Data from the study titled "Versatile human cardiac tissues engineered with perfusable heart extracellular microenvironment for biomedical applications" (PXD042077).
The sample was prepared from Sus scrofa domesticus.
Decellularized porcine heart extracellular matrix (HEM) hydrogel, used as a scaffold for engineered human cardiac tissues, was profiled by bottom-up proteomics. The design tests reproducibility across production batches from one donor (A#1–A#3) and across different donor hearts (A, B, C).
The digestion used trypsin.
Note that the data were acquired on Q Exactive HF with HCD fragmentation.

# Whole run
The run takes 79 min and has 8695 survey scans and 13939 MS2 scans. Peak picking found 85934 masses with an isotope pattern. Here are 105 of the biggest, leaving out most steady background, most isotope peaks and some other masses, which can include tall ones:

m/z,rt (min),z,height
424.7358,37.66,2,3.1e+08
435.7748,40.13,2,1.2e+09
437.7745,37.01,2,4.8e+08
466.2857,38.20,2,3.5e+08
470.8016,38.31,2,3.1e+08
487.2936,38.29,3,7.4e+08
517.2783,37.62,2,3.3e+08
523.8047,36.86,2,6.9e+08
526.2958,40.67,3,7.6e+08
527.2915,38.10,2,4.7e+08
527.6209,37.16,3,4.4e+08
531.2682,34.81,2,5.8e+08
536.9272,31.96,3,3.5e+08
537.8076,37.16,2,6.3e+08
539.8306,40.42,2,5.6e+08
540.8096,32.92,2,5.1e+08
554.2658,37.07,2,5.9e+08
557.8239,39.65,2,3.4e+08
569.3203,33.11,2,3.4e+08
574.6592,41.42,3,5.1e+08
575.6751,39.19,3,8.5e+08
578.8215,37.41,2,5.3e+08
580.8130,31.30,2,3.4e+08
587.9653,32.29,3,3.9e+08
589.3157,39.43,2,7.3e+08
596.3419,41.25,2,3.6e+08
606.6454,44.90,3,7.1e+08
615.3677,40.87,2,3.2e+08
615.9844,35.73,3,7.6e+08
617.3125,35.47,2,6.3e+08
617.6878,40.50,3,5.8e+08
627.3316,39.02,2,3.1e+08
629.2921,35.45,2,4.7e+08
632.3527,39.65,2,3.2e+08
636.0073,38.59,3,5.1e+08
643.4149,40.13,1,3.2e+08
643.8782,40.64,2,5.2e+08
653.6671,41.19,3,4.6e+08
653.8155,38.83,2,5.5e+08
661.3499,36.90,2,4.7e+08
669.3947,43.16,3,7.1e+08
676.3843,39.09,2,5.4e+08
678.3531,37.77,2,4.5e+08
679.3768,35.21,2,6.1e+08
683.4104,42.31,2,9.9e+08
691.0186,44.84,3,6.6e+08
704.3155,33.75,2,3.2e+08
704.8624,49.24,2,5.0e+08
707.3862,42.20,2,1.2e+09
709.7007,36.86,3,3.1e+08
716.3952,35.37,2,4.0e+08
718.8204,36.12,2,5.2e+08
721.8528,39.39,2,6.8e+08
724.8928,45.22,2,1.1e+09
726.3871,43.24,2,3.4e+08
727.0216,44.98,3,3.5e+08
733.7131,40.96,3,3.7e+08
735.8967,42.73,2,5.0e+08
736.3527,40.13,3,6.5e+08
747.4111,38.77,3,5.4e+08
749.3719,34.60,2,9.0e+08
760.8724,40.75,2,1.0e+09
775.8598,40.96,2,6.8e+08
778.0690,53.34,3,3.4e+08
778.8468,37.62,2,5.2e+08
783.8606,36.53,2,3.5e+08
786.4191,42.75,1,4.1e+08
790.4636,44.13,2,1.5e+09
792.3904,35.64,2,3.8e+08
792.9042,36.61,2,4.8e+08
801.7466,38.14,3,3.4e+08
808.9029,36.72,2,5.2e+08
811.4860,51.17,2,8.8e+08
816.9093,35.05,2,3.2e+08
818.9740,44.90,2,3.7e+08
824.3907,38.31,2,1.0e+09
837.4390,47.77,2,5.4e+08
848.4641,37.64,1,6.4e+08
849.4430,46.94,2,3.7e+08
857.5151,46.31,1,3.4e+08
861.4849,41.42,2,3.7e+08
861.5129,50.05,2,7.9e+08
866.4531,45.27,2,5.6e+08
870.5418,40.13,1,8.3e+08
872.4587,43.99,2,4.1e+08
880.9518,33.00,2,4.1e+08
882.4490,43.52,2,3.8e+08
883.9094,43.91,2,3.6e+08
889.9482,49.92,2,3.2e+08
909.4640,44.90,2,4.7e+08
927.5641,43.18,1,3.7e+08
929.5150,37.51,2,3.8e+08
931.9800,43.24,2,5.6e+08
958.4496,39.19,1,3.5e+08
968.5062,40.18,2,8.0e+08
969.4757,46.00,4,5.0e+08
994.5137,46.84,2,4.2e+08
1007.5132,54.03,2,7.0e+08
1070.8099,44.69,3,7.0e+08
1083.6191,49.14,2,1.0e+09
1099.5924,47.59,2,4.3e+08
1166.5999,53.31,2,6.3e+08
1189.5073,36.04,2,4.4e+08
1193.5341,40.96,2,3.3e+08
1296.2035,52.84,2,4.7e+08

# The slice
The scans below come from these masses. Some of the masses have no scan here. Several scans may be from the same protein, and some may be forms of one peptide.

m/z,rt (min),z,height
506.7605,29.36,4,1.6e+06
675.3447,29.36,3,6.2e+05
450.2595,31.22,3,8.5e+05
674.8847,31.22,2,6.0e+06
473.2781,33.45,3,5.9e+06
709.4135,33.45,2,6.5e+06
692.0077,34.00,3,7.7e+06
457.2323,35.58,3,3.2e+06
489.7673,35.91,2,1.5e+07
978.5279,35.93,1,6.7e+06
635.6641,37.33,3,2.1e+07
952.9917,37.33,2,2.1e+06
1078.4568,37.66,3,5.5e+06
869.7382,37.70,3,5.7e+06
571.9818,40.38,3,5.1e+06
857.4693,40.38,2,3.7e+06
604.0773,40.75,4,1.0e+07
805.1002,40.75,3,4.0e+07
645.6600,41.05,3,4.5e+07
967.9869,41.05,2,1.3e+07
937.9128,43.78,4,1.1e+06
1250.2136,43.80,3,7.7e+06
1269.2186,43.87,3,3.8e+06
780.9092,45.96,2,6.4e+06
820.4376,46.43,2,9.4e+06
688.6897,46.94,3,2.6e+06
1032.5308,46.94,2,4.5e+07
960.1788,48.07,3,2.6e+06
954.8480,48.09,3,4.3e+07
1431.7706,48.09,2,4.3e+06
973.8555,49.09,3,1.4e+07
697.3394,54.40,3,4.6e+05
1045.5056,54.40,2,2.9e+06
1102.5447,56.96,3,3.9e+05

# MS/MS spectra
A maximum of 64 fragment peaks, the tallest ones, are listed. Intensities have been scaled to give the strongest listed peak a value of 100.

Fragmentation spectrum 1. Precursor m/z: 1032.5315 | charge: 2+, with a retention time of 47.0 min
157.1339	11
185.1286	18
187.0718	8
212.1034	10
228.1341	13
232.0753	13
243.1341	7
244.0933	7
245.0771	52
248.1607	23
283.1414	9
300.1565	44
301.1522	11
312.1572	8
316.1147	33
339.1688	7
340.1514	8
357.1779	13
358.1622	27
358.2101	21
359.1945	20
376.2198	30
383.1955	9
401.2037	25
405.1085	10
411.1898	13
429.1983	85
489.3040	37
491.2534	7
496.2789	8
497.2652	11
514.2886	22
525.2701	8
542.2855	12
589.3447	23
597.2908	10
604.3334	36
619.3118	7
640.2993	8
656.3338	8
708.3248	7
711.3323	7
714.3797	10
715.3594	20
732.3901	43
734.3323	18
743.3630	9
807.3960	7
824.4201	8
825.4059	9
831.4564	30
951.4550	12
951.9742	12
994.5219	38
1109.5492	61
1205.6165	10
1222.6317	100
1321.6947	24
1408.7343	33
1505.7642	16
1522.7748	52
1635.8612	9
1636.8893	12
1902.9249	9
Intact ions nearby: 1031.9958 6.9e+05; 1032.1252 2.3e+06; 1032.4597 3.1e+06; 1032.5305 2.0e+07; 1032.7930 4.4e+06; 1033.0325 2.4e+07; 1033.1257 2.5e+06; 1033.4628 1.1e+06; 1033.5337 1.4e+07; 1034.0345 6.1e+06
Candidate: LADEINSVIDYVQDIQTK
Probability: 0.99
Next best: -
Fragment assignments:
mz,ion
157.1339,a2
185.1286,b2
187.0718,AD internal
228.1341,IN internal
243.1341,EI internal
244.0933,QD internal
245.0771,DE internal
248.1607,y2
283.1414,NSV-H2O internal
300.1565,b3
301.1522,NSV internal
316.1147,ADE internal
339.1688,EIN-H2O internal
340.1514,DEI-H2O internal
357.1779,EIN internal
358.1622,DEI internal
358.2101,y3-H2O
359.1945,y3-NH3
376.2198,y3
401.2037,a4
411.1898,b4-H2O
429.1983,b4
489.3040,y4
491.2534,VIDY internal
514.2886,a5
542.2855,b5
604.3334,y5
714.3797,y6-H2O
715.3594,y6-NH3
732.3901,y6
743.3630,b7
824.4201,b8-H2O
825.4059,b8-NH3
831.4564,y7
994.5219,y8
1109.5492,y9
1205.6165,y10-NH3
1222.6317,y10
1321.6947,y11
1408.7343,y12
1505.7642,y13-NH3
1522.7748,y13
1635.8612,y14

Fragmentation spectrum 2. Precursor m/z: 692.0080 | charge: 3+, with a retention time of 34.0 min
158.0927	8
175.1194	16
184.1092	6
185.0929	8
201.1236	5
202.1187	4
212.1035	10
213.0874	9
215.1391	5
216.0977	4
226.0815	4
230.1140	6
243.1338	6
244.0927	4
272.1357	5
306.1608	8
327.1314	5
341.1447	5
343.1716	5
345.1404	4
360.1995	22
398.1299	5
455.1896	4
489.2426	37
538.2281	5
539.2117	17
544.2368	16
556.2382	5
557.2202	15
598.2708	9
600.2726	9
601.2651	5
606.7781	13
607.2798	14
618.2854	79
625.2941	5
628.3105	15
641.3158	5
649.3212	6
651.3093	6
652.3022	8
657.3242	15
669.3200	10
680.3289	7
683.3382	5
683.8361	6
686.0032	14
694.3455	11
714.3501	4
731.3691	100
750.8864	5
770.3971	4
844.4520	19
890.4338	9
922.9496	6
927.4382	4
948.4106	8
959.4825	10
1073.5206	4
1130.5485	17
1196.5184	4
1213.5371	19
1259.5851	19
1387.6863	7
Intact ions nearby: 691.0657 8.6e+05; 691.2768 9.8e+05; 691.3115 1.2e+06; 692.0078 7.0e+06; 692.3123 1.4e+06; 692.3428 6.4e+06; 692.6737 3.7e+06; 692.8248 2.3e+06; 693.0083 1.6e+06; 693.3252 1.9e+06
Candidate: QTENTLKEGNDILEEANR
Probability: 0.99
Next best: -
Fragment assignments:
mz,ion
158.0927,y1-NH3
175.1194,y1
202.1187,a2
212.1035,b2-H2O
213.0874,b2-NH3
215.1391,TL internal
216.0977,NT internal
226.0815,EN-H2O internal
230.1140,b2
243.1338,LE internal
244.0927,EN internal
272.1357,y2-NH3
327.1314,TEN-H2O internal
341.1447,b3-H2O
343.1716,y3-NH3
345.1404,TEN internal
360.1995,y3
455.1896,b4-H2O
489.2426,y4
556.2382,b5-H2O
557.2202,b5-NH3
600.2726,y5-H2O
601.2651,y5-NH3
606.7781,b11-H2O^2
607.2798,b11-H2O^2+i
618.2854,y5
649.3212,y17^3
669.3200,b6-H2O
686.0032,parent-H2O^3
694.3455,y12^2
714.3501,y6-NH3
731.3691,y6
750.8864,y13^2
844.4520,y7
922.9496,y16^2
927.4382,b8-NH3
959.4825,y8
1073.5206,y9
1130.5485,y10
1213.5371,b11-NH3
1259.5851,y11
1387.6863,y12

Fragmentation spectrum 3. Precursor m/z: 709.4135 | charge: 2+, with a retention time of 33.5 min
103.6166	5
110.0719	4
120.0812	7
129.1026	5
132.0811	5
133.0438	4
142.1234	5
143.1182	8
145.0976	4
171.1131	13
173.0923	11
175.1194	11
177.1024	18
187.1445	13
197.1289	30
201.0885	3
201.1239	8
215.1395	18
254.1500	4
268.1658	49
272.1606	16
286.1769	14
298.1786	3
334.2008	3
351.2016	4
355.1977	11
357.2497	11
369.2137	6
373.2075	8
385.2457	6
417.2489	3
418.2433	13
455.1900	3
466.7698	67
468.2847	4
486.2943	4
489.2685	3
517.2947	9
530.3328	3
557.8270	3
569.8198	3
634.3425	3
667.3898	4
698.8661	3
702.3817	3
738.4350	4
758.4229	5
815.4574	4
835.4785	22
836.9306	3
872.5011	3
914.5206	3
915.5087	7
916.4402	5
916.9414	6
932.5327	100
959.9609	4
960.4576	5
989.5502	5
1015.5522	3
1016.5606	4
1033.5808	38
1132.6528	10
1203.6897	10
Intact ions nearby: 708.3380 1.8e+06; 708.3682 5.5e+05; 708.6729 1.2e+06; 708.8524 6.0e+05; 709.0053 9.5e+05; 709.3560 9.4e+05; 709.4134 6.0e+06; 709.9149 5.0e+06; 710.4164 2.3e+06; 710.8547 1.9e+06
Candidate: ITAVTPPAHLIER
Probability: 0.99
Next best: -
Fragment assignments:
mz,ion
110.0719,imm H
143.1182,AV-CO internal
145.0976,TA-CO internal
171.1131,AV internal
173.0923,TA internal
175.1194,y1
187.1445,a2
197.1289,b2-H2O
201.1239,VT internal
215.1395,b2
254.1500,TAV-H2O internal
268.1658,b3-H2O
272.1606,TAV internal
286.1769,b3
298.1786,VTP internal
357.2497,a4
369.2137,AVTP internal
373.2075,TAVT internal
385.2457,b4
417.2489,y3
418.2433,y7^2
466.7698,y8^2
468.2847,b5-H2O
486.2943,b5
517.2947,y9^2
530.3328,y4
667.3898,y5
738.4350,y6
835.4785,y7
914.5206,y8-H2O
915.5087,y8-NH3
932.5327,y8
1016.5606,y9-NH3
1033.5808,y9
1132.6528,y10
1203.6897,y11

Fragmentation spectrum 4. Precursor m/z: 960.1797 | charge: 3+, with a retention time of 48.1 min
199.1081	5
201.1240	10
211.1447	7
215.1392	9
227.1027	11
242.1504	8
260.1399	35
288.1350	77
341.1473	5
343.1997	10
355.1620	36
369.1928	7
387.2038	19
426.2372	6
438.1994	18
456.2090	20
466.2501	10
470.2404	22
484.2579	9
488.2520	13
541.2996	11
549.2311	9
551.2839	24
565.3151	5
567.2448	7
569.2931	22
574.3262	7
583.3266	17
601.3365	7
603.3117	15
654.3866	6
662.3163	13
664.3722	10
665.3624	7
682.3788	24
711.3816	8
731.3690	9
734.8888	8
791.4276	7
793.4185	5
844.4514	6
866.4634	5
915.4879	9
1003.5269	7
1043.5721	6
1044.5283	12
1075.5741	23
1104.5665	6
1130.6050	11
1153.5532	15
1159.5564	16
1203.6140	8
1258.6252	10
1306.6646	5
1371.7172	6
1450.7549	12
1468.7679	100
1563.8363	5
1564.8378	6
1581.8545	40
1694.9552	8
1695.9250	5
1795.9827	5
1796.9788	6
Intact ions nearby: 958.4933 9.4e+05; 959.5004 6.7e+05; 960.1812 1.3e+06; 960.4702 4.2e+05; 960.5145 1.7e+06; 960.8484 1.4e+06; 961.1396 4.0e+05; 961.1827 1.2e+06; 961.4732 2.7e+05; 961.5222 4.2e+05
Candidate: TWVTLQPEQTILPLVDEALQH(ox)TTTK
Probability: 0.35
Next best: -
Fragment assignments:
mz,ion
199.1081,PE-CO internal
201.1240,VT internal
211.1447,LP internal
215.1392,TL internal
227.1027,PE internal
242.1504,LQ internal
260.1399,a2
288.1350,b2
343.1997,TLQ internal
355.1620,QPE internal
369.1928,b3-H2O
387.2038,b3
456.2090,PEQT internal
470.2404,b4-H2O
488.2520,b4
569.2931,PEQTI internal
583.3266,b5-H2O
601.3365,b5
603.3117,y5
682.3788,PEQTIL internal
711.3816,b6-H2O
731.3690,y6
734.8888,y13^2
791.4276,y14^2
844.4514,y7
915.4879,y8
1044.5283,y9
1075.5741,y19^2
1130.6050,y20-H2O^2
1159.5564,y10
1258.6252,y11
1371.7172,y12
1450.7549,y13-H2O
1468.7679,y13
1563.8363,y14-H2O
1564.8378,y14-NH3
1581.8545,y14
1795.9827,y16
1796.9788,y16+i

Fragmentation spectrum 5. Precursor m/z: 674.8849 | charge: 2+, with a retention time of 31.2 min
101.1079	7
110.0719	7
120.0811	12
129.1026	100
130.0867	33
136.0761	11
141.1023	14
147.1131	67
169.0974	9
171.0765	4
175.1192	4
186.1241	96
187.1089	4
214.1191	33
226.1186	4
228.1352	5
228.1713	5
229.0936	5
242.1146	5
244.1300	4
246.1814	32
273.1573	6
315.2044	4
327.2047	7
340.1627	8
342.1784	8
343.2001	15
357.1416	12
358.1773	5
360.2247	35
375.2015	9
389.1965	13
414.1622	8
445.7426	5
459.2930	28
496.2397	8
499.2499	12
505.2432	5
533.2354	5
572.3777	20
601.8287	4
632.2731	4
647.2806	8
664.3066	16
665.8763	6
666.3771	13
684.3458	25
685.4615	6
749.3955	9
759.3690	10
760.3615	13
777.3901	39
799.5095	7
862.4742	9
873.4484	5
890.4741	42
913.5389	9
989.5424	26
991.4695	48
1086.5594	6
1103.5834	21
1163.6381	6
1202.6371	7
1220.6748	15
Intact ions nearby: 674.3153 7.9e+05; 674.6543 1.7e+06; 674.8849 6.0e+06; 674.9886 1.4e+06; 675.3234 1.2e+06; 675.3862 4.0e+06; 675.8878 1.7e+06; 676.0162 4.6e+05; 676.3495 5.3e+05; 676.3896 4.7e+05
Candidate: KGSYNNIIVNVK
Probability: 0.99
Next best: -
Fragment assignments:
mz,ion
101.1079,a1
129.1026,y1-H2O
130.0867,y1-NH3
136.0761,imm Y
147.1131,y1
169.0974,b2-NH3
186.1241,b2
214.1191,VN internal
228.1352,NI internal
228.1713,y2-H2O
229.0936,NN internal
246.1814,y2
273.1573,b3
327.2047,IVN internal
342.1784,NNI internal
343.2001,y3-NH3
360.2247,y3
389.1965,b7^2
445.7426,b8^2
459.2930,y4
505.2432,YNNI internal
533.2354,b5-NH3
572.3777,y5
601.8287,b11^2
647.2806,b6-NH3
664.3066,b6
665.8763,parent-H2O^2
666.3771,parent-NH3^2
685.4615,y6
749.3955,a7
760.3615,b7-NH3
777.3901,b7
799.5095,y7
862.4742,a8
873.4484,b8-NH3
890.4741,b8
913.5389,y8
989.5424,b9
1086.5594,b10-NH3
1103.5834,b10
1163.6381,y10
1220.6748,y11

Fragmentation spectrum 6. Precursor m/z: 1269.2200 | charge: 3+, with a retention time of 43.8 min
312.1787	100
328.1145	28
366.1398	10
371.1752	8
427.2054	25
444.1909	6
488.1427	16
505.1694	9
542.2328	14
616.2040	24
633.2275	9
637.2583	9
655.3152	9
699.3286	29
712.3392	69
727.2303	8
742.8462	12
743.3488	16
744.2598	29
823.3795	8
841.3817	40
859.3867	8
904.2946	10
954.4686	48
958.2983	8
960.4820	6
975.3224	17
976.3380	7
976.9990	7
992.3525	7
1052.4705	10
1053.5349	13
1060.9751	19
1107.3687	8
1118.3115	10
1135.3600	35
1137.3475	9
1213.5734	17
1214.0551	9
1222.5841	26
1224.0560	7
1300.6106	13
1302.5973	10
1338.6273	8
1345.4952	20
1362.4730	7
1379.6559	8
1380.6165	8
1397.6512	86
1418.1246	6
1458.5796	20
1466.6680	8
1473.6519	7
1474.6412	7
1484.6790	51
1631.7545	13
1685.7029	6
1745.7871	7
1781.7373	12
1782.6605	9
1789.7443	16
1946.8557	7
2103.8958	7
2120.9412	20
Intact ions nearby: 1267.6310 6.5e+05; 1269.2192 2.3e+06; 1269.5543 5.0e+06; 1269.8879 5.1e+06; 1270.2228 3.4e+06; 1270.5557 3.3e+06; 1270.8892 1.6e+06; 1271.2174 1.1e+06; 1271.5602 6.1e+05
Candidate: (cam)-GLPDDC(cam)QQC(cam)AC(cam)PLISSSNNFSPSC(cam)VLEGLDDHR
Probability: 0.50
Next best: -
Fragment assignments:
mz,ion
312.1787,y2
328.1145,PDD internal
371.1752,C(cam)PL internal
427.2054,y3
444.1909,PSC(cam)V internal
488.1427,PDDC(cam) internal
542.2328,y4
616.2040,PDDC(cam)Q internal
655.3152,y5
699.3286,y12^2
712.3392,y6
742.8462,y13^2
743.3488,y13^2+i
744.2598,PDDC(cam)QQ internal
823.3795,y7-H2O
841.3817,y7
954.4686,y8
1052.4705,y19-NH3^2
1053.5349,y9
1060.9751,y19^2
1213.5734,y10
1214.0551,y22-NH3^2
1222.5841,y22^2
1300.6106,y11
1302.5973,y23^2
1362.4730,b11
1379.6559,y12-H2O
1380.6165,y12-NH3
1397.6512,y12
1418.1246,y25^2
1466.6680,y13-H2O
1473.6519,y26-NH3^2
1484.6790,y13
1631.7545,y14
1685.7029,b14
1745.7871,y15
1789.7443,y31^2
1946.8557,y17
2103.8958,y19-NH3
2120.9412,y19

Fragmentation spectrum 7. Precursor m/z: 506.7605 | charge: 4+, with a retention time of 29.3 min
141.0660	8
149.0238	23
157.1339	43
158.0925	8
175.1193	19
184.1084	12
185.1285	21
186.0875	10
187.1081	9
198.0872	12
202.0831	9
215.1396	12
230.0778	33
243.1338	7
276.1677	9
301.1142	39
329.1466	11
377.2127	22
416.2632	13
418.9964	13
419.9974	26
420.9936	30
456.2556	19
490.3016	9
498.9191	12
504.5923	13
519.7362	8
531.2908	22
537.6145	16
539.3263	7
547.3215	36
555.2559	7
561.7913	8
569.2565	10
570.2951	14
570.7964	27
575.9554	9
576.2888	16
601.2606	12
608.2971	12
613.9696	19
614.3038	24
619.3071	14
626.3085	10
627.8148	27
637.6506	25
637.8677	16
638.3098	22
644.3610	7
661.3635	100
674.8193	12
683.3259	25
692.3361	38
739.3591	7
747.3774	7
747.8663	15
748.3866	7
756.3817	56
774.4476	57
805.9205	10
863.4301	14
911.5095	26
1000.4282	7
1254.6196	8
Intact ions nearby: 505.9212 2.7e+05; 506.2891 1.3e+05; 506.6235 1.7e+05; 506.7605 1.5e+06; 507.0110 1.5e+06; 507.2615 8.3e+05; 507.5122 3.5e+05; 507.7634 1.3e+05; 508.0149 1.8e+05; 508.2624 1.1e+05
Candidate: LANDVKENNDHLNGLTTR
Probability: 0.99
Next best: -
Fragment assignments:
mz,ion
157.1339,a2
158.0925,y1-NH3
175.1193,y1
185.1285,b2
186.0875,AN internal
202.0831,ND-CO internal
215.1396,LT internal
230.0778,ND internal
276.1677,y2
301.1142,AND internal
329.1466,NDV internal
377.2127,y3
456.2556,y8^2
490.3016,y4
504.5923,y13^3
537.6145,y14^3
547.3215,y5
561.7913,y10-H2O^2
570.7964,y10^2
575.9554,y15^3
576.2888,y15^3+i
613.9696,y16^3
614.3038,y16^3+i
619.3071,y11-NH3^2
627.8148,y11^2
637.6506,y17^3
661.3635,y6
683.3259,y12-H2O^2
692.3361,y12^2
739.3591,b13^2
747.3774,y13-H2O^2
747.8663,y13-NH3^2
756.3817,y13^2
774.4476,y7
805.9205,y14^2
863.4301,y15^2
911.5095,y8
1254.6196,y11

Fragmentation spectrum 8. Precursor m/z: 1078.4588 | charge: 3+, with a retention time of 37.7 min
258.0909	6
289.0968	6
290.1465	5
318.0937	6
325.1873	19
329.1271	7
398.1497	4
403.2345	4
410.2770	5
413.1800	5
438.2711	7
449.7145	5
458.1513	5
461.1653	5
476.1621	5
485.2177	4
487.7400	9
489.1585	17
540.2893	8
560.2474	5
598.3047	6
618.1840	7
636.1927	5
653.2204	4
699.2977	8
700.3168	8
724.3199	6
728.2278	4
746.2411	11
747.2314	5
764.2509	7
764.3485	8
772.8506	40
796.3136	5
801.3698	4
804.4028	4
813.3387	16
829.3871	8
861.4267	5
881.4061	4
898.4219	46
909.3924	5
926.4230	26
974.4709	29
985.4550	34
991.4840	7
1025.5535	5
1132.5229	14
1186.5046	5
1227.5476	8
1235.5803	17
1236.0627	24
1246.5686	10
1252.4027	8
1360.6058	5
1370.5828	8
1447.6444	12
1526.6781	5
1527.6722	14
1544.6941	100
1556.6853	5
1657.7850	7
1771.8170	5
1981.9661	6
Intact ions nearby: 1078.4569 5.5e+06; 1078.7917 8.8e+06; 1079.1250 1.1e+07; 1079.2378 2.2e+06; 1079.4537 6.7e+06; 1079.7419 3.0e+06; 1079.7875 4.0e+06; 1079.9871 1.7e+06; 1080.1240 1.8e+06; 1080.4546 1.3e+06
Candidate: GTSDDC(cam)QPC(cam)AC(cam)PLNIPSNNFSPTC(cam)HLDR
Probability: 0.99
Next best: -
Fragment assignments:
mz,ion
258.0909,PC(cam) internal
289.0968,C(cam)Q internal
290.1465,y2
318.0937,SDD internal
325.1873,PLN internal
329.1271,PC(cam)A internal
403.2345,y3
413.1800,PSNN internal
438.2711,PLNI internal
449.7145,y7^2
458.1513,b5-H2O
476.1621,b5
485.2177,C(cam)PLN internal
489.1585,PC(cam)AC(cam) internal
540.2893,y4
560.2474,PSNNF internal
618.1840,b6-H2O
636.1927,b6
699.2977,PC(cam)AC(cam)PL internal
700.3168,y5
724.3199,y12^2
746.2411,b7-H2O
747.2314,b7-NH3
764.2509,b7
764.3485,y13-NH3^2
772.8506,y13^2
801.3698,y6
829.3871,y14^2
881.4061,y7-NH3
898.4219,y7
985.4550,y8
991.4840,y17^2
1132.5229,y9
1246.5686,y10
1252.4027,b11
1360.6058,y11
1370.5828,y23-H2O^2
1447.6444,y12
1526.6781,y13-H2O
1527.6722,y13-NH3
1544.6941,y13
1657.7850,y14
1771.8170,y15
1981.9661,y17

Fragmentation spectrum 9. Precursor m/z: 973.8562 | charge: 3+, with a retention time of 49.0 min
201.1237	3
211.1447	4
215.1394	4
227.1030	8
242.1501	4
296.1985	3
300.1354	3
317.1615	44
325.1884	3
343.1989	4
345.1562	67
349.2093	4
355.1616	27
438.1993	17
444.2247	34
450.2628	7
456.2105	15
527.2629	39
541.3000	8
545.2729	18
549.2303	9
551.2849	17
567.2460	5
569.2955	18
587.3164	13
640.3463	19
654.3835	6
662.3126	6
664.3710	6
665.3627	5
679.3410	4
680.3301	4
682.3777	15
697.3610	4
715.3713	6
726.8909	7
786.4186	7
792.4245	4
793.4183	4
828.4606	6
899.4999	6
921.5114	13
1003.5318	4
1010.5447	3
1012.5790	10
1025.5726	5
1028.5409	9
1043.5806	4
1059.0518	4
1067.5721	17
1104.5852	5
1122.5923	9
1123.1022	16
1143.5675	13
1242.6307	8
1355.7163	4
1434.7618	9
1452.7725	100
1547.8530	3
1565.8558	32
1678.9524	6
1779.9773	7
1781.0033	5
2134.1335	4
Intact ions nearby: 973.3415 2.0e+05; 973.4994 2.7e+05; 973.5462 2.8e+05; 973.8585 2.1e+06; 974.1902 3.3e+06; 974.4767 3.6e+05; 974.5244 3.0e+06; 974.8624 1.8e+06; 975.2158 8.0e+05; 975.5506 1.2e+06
Candidate: (cam)-TWVTLQPEQTILPLVDEALQHTTTK
Probability: 0.70
Next best: -
Fragment assignments:
mz,ion
201.1237,VT internal
211.1447,LP internal
215.1394,TL internal
227.1030,PE internal
242.1501,LQ internal
317.1615,a2
325.1884,TLQ-H2O internal
343.1989,TLQ internal
345.1562,b2
349.2093,y3
355.1616,QPE internal
444.2247,b3
450.2628,y4
456.2105,PEQT internal
527.2629,b4-H2O
545.2729,b4
569.2955,PEQTI internal
587.3164,y5
640.3463,b5-H2O
682.3777,PEQTIL internal
697.3610,y6-H2O
715.3713,y6
726.8909,y13^2
786.4186,b6
828.4606,y7
899.4999,y8
1028.5409,y9
1059.0518,y19-NH3^2
1067.5721,y19^2
1122.5923,y20-H2O^2
1123.1022,y20-NH3^2
1143.5675,y10
1242.6307,y11
1355.7163,y12
1434.7618,y13-H2O
1452.7725,y13
1547.8530,y14-H2O
1565.8558,y14
1678.9524,y15
1779.9773,y16
2134.1335,y19

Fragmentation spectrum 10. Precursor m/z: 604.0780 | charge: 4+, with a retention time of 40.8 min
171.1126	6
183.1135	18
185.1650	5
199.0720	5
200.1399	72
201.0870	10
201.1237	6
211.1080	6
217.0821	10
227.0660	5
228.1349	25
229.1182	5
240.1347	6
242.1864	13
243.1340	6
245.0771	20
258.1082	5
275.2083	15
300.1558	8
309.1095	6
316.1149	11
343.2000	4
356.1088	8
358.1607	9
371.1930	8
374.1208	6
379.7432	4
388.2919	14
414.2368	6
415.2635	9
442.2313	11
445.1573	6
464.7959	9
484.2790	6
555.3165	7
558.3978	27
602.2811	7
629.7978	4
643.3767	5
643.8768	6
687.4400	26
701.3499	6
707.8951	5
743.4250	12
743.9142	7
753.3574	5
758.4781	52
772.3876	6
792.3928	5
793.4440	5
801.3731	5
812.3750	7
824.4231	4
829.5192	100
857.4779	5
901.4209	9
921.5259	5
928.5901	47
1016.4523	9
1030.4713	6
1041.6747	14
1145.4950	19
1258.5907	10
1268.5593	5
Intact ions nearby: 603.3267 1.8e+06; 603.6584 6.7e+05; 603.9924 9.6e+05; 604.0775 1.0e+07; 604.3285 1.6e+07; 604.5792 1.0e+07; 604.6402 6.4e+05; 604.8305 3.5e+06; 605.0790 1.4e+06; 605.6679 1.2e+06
Candidate: NLDTQKEVAEDELVAAEGLLKK
Probability: 0.99
Next best: -
Fragment assignments:
mz,ion
171.1126,VA internal
199.0720,DT-H2O internal
200.1399,a2
201.0870,AE internal
201.1237,LD-CO internal
211.1080,b2-NH3
217.0821,DT internal
227.0660,ED-H2O internal
228.1349,b2
229.1182,LD internal
242.1864,LK internal
243.1340,EL internal
245.0771,ED internal
258.1082,AEG internal
275.2083,y2
300.1558,EVA internal
316.1149,AED internal
356.1088,EDE-H2O internal
358.1607,DEL internal
371.1930,VAAE internal
374.1208,EDE internal
379.7432,y7^2
388.2919,y3
415.2635,y8^2
445.1573,AEDE internal
464.7959,y9^2
558.3978,y5
643.3767,y12^2
643.8768,y12^2+i
687.4400,y6
707.8951,y13^2
743.4250,y14^2
758.4781,y7
812.3750,b7-NH3
829.5192,y8
857.4779,y16^2
921.5259,y17^2
928.5901,y9
1041.6747,y10

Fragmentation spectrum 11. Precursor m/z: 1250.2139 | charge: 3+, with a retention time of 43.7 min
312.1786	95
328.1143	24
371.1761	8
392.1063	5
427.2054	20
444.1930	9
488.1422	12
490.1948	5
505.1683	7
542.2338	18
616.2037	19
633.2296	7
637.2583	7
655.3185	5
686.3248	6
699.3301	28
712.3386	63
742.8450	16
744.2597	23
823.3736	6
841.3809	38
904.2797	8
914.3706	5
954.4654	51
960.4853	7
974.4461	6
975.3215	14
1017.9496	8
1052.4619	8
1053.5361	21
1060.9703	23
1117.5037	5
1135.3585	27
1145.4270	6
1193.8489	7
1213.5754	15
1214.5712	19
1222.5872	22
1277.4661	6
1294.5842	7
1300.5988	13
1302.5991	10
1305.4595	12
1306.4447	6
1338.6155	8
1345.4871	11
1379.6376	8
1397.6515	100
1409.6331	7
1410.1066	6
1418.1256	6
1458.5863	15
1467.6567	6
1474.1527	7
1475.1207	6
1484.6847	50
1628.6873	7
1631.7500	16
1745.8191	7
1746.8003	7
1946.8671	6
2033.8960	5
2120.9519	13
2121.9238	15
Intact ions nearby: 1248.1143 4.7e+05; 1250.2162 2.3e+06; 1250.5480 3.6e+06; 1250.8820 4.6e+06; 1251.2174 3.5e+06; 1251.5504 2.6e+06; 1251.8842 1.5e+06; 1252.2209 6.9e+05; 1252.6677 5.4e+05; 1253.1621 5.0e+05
Candidate: GLPDDC(cam)QQC(cam)AC(cam)PLISSSNNFSPSC(cam)VLEGLDDHR
Probability: 0.99
Next best: -
Fragment assignments:
mz,ion
312.1786,y2
328.1143,PDD internal
371.1761,C(cam)PL internal
392.1063,C(cam)AC(cam) internal
427.2054,y3
444.1930,PSC(cam)V internal
488.1422,PDDC(cam) internal
542.2338,y4
616.2037,PDDC(cam)Q internal
655.3185,y5
699.3301,y12^2
712.3386,y6
742.8450,y13^2
744.2597,PDDC(cam)QQ internal
823.3736,y7-H2O
841.3809,y7
914.3706,b8
954.4654,y8
1052.4619,y19-NH3^2
1053.5361,y9
1060.9703,y19^2
1117.5037,y20^2
1145.4270,b10
1213.5754,y10
1214.5712,y10+i
1222.5872,y22^2
1277.4661,a11
1300.5988,y11
1302.5991,y23^2
1305.4595,b11
1379.6376,y12-H2O
1397.6515,y12
1418.1256,y25^2
1467.6567,y13-NH3
1484.6847,y13
1628.6873,b14
1631.7500,y14
1946.8671,y17
2033.8960,y18
2120.9519,y19

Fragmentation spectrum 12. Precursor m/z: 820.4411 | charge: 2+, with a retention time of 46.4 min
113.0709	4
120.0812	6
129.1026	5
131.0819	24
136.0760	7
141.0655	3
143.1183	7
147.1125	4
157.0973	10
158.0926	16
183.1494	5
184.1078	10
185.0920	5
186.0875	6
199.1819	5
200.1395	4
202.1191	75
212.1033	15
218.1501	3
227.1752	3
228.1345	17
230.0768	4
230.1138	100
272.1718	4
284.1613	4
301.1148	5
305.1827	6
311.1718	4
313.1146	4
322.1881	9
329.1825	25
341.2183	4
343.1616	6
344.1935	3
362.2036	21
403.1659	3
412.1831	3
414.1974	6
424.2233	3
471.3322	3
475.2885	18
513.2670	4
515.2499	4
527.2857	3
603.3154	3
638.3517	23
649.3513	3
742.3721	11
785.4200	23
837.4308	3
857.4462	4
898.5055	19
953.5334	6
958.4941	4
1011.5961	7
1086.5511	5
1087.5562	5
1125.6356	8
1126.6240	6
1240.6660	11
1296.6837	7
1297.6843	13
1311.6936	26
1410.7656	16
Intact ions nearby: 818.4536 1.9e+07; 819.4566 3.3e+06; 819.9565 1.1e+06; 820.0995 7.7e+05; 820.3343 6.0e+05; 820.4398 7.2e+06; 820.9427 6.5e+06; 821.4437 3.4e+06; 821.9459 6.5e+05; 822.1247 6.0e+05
Candidate: (cam)-TAVADNLLFYLGSAK
Probability: 0.65
Next best: -
Fragment assignments:
mz,ion
120.0812,imm F
129.1026,y1-H2O
131.0819,a1
136.0760,imm Y
147.1125,y1
199.1819,LL-CO internal
200.1395,y2-H2O
202.1191,a2
212.1033,b2-H2O
218.1501,y2
227.1752,LL internal
228.1345,NL internal
230.0768,DN internal
230.1138,b2
301.1148,ADN internal
305.1827,y3
311.1718,b3-H2O
329.1825,b3
341.2183,NLL internal
343.1616,DNL internal
344.1935,y4-H2O
362.2036,y4
414.1974,ADNL internal
424.2233,LFY internal
475.2885,y5
515.2499,b5
638.3517,y6
742.3721,b7
785.4200,y7
898.5055,y8
1011.5961,y9
1125.6356,y10
1240.6660,y11
1311.6936,y12
1410.7656,y13

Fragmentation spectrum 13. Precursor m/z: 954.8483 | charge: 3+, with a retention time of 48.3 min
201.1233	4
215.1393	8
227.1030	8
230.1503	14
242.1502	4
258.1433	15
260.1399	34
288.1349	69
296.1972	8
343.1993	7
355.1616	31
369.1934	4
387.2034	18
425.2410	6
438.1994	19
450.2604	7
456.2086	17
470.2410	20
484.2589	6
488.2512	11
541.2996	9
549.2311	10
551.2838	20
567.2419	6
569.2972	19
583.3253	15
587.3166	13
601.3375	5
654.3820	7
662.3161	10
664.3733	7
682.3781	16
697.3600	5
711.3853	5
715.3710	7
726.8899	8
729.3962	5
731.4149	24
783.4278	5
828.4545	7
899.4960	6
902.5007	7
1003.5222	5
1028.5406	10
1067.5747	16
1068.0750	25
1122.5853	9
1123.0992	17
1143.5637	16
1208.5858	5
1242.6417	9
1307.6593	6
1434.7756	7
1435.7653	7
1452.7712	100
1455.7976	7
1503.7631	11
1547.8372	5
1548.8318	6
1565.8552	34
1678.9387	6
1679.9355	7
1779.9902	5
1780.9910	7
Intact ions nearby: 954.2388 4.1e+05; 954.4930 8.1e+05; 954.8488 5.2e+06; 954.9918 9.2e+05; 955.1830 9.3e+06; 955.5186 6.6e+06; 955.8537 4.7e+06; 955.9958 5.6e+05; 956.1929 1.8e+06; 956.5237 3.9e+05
Candidate: TWVTLQPEQTILPLVDEALQHTTTK
Probability: 0.99
Next best: -
Fragment assignments:
mz,ion
201.1233,VT internal
215.1393,TL internal
227.1030,PE internal
230.1503,y2-H2O
242.1502,LQ internal
260.1399,a2
288.1349,b2
343.1993,TLQ internal
355.1616,QPE internal
369.1934,b3-H2O
387.2034,b3
425.2410,PLVD internal
450.2604,y4
456.2086,PEQT internal
470.2410,b4-H2O
488.2512,b4
569.2972,PEQTI internal
583.3253,b5-H2O
587.3166,y5
601.3375,b5
682.3781,PEQTIL internal
697.3600,y6-H2O
711.3853,b6-H2O
715.3710,y6
726.8899,y13^2
729.3962,b6
783.4278,y14^2
828.4545,y7
899.4960,y8
1028.5406,y9
1067.5747,y19^2
1068.0750,y19^2+i
1123.0992,y20-NH3^2
1143.5637,y10
1242.6417,y11
1452.7712,y13
1547.8372,y14-H2O
1548.8318,y14-NH3
1565.8552,y14
1678.9387,y15
1679.9355,y15+i
1779.9902,y16
1780.9910,y16+i

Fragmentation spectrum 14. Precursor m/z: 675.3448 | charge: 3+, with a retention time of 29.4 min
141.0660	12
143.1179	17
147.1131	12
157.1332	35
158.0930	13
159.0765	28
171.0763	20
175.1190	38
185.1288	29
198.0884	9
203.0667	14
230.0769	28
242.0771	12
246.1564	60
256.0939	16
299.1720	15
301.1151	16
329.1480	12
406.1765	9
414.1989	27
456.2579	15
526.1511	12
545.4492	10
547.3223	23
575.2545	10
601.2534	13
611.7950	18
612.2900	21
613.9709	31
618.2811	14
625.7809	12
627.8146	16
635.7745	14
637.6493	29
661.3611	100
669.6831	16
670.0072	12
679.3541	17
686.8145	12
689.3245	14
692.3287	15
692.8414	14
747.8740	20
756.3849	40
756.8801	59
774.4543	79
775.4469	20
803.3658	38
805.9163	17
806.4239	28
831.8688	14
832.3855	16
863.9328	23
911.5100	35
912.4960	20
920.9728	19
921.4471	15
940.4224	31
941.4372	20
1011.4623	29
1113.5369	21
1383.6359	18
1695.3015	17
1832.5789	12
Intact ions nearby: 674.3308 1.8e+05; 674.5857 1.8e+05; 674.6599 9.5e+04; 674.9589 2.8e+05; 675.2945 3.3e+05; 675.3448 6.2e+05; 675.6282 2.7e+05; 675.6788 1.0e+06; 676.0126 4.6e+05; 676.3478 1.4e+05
The same neutral mass as scan 7, in a different charge state and at about the same time. Shared peaks include that scan's y8, y8^2, y11^2, y12^2, y13^2, y14^2, y16^3 and y17^3.
Candidate: LANDVKENNDHLNGLTTR
Probability: 0.99
Next best: -
Fragment assignments:
mz,ion
157.1332,a2
158.0930,y1-NH3
175.1190,y1
185.1288,b2
299.1720,b3
301.1151,AND internal
329.1480,NDV internal
414.1989,b4
456.2579,y8^2
547.3223,y5
613.9709,y16^3
627.8146,y11^2
637.6493,y17^3
661.3611,y6
692.3287,y12^2
747.8740,y13-NH3^2
756.3849,y13^2
756.8801,y13^2+i
774.4543,y7
805.9163,y14^2
806.4239,y14^2+i
911.5100,y8
1113.5369,b10

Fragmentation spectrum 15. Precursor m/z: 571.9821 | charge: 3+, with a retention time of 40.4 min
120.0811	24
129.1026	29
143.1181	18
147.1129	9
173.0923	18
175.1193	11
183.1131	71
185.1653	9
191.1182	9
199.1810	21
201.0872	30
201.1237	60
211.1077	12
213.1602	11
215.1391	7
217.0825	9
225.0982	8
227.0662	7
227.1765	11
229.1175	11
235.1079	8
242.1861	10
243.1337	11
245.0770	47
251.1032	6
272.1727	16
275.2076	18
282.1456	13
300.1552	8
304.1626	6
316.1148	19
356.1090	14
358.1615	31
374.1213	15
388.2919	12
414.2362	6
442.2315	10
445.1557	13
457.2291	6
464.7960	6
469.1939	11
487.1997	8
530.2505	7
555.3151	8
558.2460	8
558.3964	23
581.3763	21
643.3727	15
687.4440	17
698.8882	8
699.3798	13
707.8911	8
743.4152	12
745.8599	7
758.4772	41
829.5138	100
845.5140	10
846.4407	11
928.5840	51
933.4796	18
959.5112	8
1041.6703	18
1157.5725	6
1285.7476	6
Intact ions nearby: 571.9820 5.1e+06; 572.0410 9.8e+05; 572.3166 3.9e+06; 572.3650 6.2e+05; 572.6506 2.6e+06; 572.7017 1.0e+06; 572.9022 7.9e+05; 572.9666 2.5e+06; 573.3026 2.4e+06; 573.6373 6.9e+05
Against scan 10, this peptide measures about 699.36 Da lighter. Shared peaks include scan 10's y7, y8, y9, y9^2, y10, y12^2, y13^2 and y14^2.
Candidate: EVAEDELVAAEGLLKK
Probability: 0.99
Next best: -
Fragment assignments:
mz,ion
129.1026,y1-H2O
147.1129,y1
173.0923,AE-CO internal
185.1653,LV-CO internal
199.1810,LL-CO internal
201.0872,AE internal
201.1237,a2
211.1077,b2-H2O
213.1602,LV internal
215.1391,EL-CO internal
217.0825,ED-CO internal
227.0662,ED-H2O internal
227.1765,LL internal
229.1175,b2
242.1861,LK internal
243.1337,EL internal
245.0770,ED internal
275.2076,y2
282.1456,b3-H2O
300.1552,b3
316.1148,AED internal
356.1090,EDE-H2O internal
358.1615,DEL internal
374.1213,EDE internal
388.2919,y3
445.1557,AEDE internal
457.2291,DELV internal
464.7960,y9^2
558.3964,y5
643.3727,y12^2
687.4440,y6
698.8882,y13-H2O^2
699.3798,y13-NH3^2
707.8911,y13^2
743.4152,y14^2
758.4772,y7
829.5138,y8
928.5840,y9
1041.6703,y10
1285.7476,y12

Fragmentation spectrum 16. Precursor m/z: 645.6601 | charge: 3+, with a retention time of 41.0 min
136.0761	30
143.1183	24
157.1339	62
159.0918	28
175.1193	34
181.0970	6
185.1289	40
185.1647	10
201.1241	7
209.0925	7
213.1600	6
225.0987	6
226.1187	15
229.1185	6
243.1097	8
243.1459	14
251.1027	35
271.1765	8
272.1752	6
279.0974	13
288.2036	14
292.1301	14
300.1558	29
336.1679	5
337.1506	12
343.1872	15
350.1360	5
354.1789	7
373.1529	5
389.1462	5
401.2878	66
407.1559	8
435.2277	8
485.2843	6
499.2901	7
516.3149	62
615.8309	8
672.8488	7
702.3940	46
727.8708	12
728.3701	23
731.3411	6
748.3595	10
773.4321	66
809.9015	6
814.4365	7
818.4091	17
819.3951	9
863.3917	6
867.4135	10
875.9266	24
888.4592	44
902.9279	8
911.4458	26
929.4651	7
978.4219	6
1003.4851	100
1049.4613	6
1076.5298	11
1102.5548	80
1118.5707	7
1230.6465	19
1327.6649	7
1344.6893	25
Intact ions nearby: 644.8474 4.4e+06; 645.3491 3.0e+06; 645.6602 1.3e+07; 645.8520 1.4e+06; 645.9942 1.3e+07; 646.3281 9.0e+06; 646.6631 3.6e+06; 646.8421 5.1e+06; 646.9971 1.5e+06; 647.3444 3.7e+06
Candidate: LADYQNKVDDAWDLLR
Probability: 0.99
Next best: -
Fragment assignments:
mz,ion
136.0761,imm Y
157.1339,a2
159.0918,imm W
175.1193,y1
185.1289,b2
201.1241,DL-CO internal
229.1185,DL internal
243.1097,QN internal
243.1459,NK internal
251.1027,DY-CO internal
271.1765,y2-NH3
279.0974,DY internal
288.2036,y2
292.1301,YQ internal
300.1558,b3
343.1872,y5-NH3^2
350.1360,ADY internal
373.1529,DAW internal
401.2878,y3
407.1559,DYQ internal
499.2901,y4-NH3
516.3149,y4
615.8309,y10^2
672.8488,y11^2
702.3940,y5
727.8708,y12-H2O^2
728.3701,y12-NH3^2
773.4321,y6
809.9015,y13-NH3^2
818.4091,y13^2
867.4135,y14-NH3^2
875.9266,y14^2
888.4592,y7
902.9279,y15-NH3^2
911.4458,y15^2
1003.4851,y8
1102.5548,y9
1230.6465,y10
1327.6649,y11-NH3
1344.6893,y11

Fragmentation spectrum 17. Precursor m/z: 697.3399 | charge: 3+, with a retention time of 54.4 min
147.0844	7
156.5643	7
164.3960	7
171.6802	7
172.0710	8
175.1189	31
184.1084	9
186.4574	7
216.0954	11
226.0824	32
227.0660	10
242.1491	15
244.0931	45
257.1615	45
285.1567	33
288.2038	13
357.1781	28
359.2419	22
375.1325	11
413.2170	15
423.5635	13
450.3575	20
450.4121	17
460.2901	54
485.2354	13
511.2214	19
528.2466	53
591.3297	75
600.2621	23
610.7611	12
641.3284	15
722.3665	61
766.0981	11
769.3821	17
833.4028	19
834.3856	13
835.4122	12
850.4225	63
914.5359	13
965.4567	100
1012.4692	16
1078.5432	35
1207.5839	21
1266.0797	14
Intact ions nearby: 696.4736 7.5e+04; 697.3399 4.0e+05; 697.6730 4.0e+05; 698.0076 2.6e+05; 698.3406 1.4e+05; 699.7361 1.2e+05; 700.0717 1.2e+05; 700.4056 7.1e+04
Candidate: (cam)-NLQDLQNEIDQMMTALR
Probability: 0.90
Next best: -
Fragment assignments:
mz,ion
172.0710,b1
175.1189,y1
242.1491,LQ internal
244.0931,QD internal
257.1615,a2
285.1567,b2
288.2038,y2
357.1781,LQD internal
359.2419,y3
375.1325,DQM internal
413.2170,b3
460.2901,y4
485.2354,QDLQ internal
511.2214,b4-NH3
528.2466,b4
591.3297,y5
641.3284,b5
722.3665,y6
769.3821,b6
833.4028,y7-NH3
850.4225,y7
965.4567,y8
1012.4692,b8
1078.5432,y9
1207.5839,y10

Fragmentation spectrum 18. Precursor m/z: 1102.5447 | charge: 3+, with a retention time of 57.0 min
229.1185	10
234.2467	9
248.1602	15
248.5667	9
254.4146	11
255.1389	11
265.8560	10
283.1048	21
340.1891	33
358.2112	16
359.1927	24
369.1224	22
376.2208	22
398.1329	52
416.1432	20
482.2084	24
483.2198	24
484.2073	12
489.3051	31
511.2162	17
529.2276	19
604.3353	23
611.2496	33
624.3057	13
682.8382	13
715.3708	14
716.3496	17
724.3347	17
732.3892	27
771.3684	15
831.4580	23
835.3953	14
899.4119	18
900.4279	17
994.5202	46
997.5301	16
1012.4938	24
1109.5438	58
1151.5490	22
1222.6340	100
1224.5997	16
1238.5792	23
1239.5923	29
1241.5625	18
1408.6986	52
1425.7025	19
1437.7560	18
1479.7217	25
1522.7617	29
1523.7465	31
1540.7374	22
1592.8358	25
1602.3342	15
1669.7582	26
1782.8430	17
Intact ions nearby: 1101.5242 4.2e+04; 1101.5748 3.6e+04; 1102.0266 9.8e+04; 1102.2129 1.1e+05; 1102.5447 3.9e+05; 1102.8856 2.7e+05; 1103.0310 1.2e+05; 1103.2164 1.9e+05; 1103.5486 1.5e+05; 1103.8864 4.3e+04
Candidate: EGNDILEEANRLADEINSVIDYVQDIQTK isolated at M+1
Probability: 0.55
Next best: EGNDILEEANRLADEIN(deam)SVIDYVQDIQTK (0.45)
The extra dalton could be deamidation or an isotope peak.
Fragment assignments under the best match:
mz,ion
229.1185,DI internal
248.1602,y2
283.1048,b3-H2O
358.2112,y3-H2O
359.1927,y3-NH3
376.2208,y3
398.1329,b4-H2O
416.1432,b4
489.3051,y4
511.2162,b5-H2O
529.2276,b5
604.3353,y5
624.3057,b6-H2O
715.3708,y6-NH3
732.3892,y6
831.4580,y7
835.3953,b15^2
994.5202,y8
1109.5438,y9
1222.6340,y10
1241.5625,b11
1425.7025,b13
1522.7617,y13
1540.7374,b14
1669.7582,b15
1782.8430,b16

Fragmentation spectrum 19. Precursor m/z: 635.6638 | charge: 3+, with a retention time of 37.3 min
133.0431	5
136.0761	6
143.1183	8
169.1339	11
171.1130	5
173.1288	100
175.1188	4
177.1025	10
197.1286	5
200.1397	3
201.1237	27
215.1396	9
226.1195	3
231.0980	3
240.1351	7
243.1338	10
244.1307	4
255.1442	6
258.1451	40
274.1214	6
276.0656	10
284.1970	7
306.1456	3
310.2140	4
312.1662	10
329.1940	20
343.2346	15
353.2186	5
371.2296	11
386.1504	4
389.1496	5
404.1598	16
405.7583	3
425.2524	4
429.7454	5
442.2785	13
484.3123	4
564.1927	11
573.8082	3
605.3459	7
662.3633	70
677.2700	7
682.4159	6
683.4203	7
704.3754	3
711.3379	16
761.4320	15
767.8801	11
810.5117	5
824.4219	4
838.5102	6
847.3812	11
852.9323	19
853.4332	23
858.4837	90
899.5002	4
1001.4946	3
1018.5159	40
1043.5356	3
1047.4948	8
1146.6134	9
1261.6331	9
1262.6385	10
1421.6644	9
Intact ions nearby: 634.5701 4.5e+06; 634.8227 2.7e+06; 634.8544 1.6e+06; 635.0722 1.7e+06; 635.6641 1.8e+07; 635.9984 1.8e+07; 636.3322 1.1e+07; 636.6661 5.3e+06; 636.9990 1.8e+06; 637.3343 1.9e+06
Candidate: SLGLIC(cam)DKC(cam)PVGYIGPR
Probability: 0.99
Next best: -
Fragment assignments:
mz,ion
133.0431,imm C(cam)
136.0761,imm Y
143.1183,LG-CO internal
169.1339,PV-CO internal
171.1130,LG internal
173.1288,a2
175.1188,y1
197.1286,PV internal
201.1237,b2
240.1351,b3-H2O
244.1307,DK internal
255.1442,y2-NH3
258.1451,b3
274.1214,IC(cam) internal
276.0656,C(cam)D internal
284.1970,LGL internal
312.1662,y3-NH3
329.1940,y3
343.2346,a4
353.2186,b4-H2O
371.2296,b4
389.1496,IC(cam)D internal
404.1598,C(cam)DK internal
425.2524,y4-NH3
429.7454,y8^2
442.2785,y4
484.3123,b5
564.1927,C(cam)DKC(cam) internal
573.8082,y10^2
605.3459,y5
662.3633,y6
711.3379,y12^2
761.4320,y7
767.8801,y13^2
824.4219,y14^2
852.9323,y15^2
853.4332,y15^2+i
858.4837,y8
1001.4946,y9-NH3
1018.5159,y9
1047.4948,b9
1146.6134,y10
1261.6331,y11
1262.6385,y11+i
1421.6644,y12

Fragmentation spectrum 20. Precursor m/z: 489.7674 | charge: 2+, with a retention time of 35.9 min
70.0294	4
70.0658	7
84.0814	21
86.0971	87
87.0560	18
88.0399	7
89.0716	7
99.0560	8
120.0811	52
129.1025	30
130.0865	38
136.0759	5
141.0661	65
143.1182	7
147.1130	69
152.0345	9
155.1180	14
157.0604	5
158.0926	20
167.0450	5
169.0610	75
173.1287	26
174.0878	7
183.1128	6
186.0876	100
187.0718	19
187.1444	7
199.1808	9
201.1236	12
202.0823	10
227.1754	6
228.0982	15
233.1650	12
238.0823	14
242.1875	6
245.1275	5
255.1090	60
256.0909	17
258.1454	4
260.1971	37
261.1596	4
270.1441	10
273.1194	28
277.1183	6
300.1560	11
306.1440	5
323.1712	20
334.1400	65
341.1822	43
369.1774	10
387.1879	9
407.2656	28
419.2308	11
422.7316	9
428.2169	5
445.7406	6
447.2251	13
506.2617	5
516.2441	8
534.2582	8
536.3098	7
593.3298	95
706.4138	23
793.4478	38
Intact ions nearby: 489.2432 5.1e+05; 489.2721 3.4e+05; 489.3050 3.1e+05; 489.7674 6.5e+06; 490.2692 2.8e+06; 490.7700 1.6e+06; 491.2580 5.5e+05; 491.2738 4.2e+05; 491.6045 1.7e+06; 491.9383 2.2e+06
Candidate: ANSLGEFIK
Probability: 0.99
Next best: -
Fragment assignments:
mz,ion
84.0814,imm K-NH3
86.0971,imm L/I
87.0560,imm N
120.0811,imm F
129.1025,y1-H2O
130.0865,y1-NH3
147.1130,y1
158.0926,a2
169.0610,b2-NH3
173.1287,SL-CO internal
174.0878,NS-CO internal
183.1128,SL-H2O internal
186.0876,b2
187.0718,GE internal
201.1236,SL internal
202.0823,NS internal
233.1650,FI-CO internal
242.1875,y2-H2O
245.1275,a3
255.1090,b3-H2O
256.0909,b3-NH3
258.1454,SLG internal
260.1971,y2
261.1596,FI internal
273.1194,b3
277.1183,EF internal
300.1560,LGE internal
334.1400,GEF internal
369.1774,b4-NH3
387.1879,SLGE internal
407.2656,y3
447.2251,LGEF internal
536.3098,y4
593.3298,y5
706.4138,y6
793.4478,y7

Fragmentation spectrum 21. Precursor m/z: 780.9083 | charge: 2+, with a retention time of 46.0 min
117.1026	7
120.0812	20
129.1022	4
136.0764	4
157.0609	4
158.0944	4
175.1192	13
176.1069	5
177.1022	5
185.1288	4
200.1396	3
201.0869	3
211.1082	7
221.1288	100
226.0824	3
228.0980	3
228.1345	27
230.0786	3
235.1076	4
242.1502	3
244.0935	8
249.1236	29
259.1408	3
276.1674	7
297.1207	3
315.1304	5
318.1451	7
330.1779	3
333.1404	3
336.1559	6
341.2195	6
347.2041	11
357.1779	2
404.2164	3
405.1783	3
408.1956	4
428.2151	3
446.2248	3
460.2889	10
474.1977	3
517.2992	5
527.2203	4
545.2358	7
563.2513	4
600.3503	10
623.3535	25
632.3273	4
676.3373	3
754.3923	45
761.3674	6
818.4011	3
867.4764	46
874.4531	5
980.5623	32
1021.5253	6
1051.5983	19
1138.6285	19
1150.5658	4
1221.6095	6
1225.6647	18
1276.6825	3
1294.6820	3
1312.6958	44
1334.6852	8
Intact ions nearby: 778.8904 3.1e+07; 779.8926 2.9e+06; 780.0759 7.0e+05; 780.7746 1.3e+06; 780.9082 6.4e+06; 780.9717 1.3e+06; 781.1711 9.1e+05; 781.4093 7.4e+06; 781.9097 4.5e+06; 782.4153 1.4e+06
Candidate: TFSSSALLMYLATR
Probability: 0.99
Next best: -
Fragment assignments:
mz,ion
120.0812,imm F
136.0764,imm Y
158.0944,y1-NH3
175.1192,y1
185.1288,AL internal
221.1288,a2
235.1076,FS internal
249.1236,b2
259.1408,y2-NH3
276.1674,y2
318.1451,b3-H2O
330.1779,y3-NH3
333.1404,SSSA internal
336.1559,b3
347.2041,y3
405.1783,b4-H2O
408.1956,LMY internal
460.2889,y4
517.2992,y9-H2O^2
563.2513,b6-H2O
623.3535,y5
676.3373,b7-H2O
754.3923,y6
867.4764,y7
980.5623,y8
1051.5983,y9
1138.6285,y10
1225.6647,y11
1294.6820,y12-H2O
1312.6958,y12

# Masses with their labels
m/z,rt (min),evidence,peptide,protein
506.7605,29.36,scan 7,LANDVKENNDHLNGLTTR,Laminin subunit alpha-2 (A0A8D1EP26)
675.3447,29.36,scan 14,LANDVKENNDHLNGLTTR,Laminin subunit alpha-2 (A0A8D1EP26)
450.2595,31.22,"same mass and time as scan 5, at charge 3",KGSYNNIIVNVK,Laminin subunit alpha-2 (A0A8D1EP26)
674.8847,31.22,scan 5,KGSYNNIIVNVK,Laminin subunit alpha-2 (A0A8D1EP26)
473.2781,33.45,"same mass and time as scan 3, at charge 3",ITAVTPPAHLIER,Laminin subunit alpha-2 (A0A8D1EP26)
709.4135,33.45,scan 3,ITAVTPPAHLIER,Laminin subunit alpha-2 (A0A8D1EP26)
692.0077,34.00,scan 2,QTENTLKEGNDILEEANR,Laminin subunit alpha-2 (A0A8D1EP26)
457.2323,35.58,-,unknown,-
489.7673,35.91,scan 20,ANSLGEFIK,Laminin subunit alpha-2 (A0A8D1EP26)
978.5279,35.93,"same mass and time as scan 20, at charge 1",ANSLGEFIK,Laminin subunit alpha-2 (A0A8D1EP26)
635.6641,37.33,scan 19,SLGLIC(cam)DKC(cam)PVGYIGPR,Laminin subunit alpha-2 (A0A8D1EP26)
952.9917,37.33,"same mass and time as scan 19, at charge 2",SLGLIC(cam)DKC(cam)PVGYIGPR,Laminin subunit alpha-2 (A0A8D1EP26)
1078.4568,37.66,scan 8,GTSDDC(cam)QPC(cam)AC(cam)PLNIPSNNFSPTC(cam)HLDR,Laminin subunit alpha-2 (A0A8D1EP26)
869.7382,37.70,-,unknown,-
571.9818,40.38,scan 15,EVAEDELVAAEGLLKK,Laminin subunit alpha-2 (A0A8D1EP26)
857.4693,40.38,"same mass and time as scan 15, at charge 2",EVAEDELVAAEGLLKK,Laminin subunit alpha-2 (A0A8D1EP26)
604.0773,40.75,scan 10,NLDTQKEVAEDELVAAEGLLKK,Laminin subunit alpha-2 (A0A8D1EP26)
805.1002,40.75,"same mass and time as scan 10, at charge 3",NLDTQKEVAEDELVAAEGLLKK,Laminin subunit alpha-2 (A0A8D1EP26)
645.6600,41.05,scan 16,LADYQNKVDDAWDLLR,Laminin subunit alpha-2 (A0A8D1EP26)
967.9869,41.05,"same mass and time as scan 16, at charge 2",LADYQNKVDDAWDLLR,Laminin subunit alpha-2 (A0A8D1EP26)
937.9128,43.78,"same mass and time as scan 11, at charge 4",GLPDDC(cam)QQC(cam)AC(cam)PLISSSNNFSPSC(cam)VLEGLDDHR,Laminin subunit alpha-2 (A0A8D1EP26)
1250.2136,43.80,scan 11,GLPDDC(cam)QQC(cam)AC(cam)PLISSSNNFSPSC(cam)VLEGLDDHR,Laminin subunit alpha-2 (A0A8D1EP26)
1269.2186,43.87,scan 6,(cam)-GLPDDC(cam)QQC(cam)AC(cam)PLISSSNNFSPSC(cam)VLEGLDDHR (only a guess),"Laminin subunit alpha-2 (A0A8D1EP26), if the peptide is right"
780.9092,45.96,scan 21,TFSSSALLMYLATR,Laminin subunit alpha-2 (A0A8D1EP26)
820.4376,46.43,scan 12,(cam)-TAVADNLLFYLGSAK (uncertain),"Laminin subunit alpha-2 (A0A8D1EP26), if the peptide is right"
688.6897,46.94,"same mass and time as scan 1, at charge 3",LADEINSVIDYVQDIQTK,Laminin subunit alpha-2 (A0A8D1EP26)
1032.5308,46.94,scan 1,LADEINSVIDYVQDIQTK,Laminin subunit alpha-2 (A0A8D1EP26)
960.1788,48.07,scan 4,TWVTLQPEQTILPLVDEALQH(ox)TTTK (only a guess),"Laminin subunit alpha-2 (A0A8D1EP26), if the peptide is right"
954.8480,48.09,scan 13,TWVTLQPEQTILPLVDEALQHTTTK,Laminin subunit alpha-2 (A0A8D1EP26)
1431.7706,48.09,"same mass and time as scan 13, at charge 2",TWVTLQPEQTILPLVDEALQHTTTK,Laminin subunit alpha-2 (A0A8D1EP26)
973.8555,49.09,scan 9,(cam)-TWVTLQPEQTILPLVDEALQHTTTK (uncertain),"Laminin subunit alpha-2 (A0A8D1EP26), if the peptide is right"
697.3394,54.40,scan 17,(cam)-NLQDLQNEIDQMMTALR,Laminin subunit alpha-2 (A0A8D1EP26)
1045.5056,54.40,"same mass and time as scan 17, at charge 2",(cam)-NLQDLQNEIDQMMTALR,Laminin subunit alpha-2 (A0A8D1EP26)
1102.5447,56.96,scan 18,EGNDILEEANRLADEINSVIDYVQDIQTK isolated at M+1 (uncertain),Laminin subunit alpha-2 (A0A8D1EP26)

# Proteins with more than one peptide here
- Scans 1, 2, 3, 5, 7, 8, 10, 11, 13, 14, 15, 16, 17, 18, 19, 20 and 21: 16 peptides of Laminin subunit alpha-2 (A0A8D1EP26). These scans cover residues 804-848, 1189-1213, 1372-1384, 1466-1498, 1680-1688, 1718-1734, 1737-1758, 1781-1796, 1832-1867, 1989-2006, 2169-2180 and 2375-2388 of its 3128 residues. Scans 4, 6, 9 and 12 may belong here too.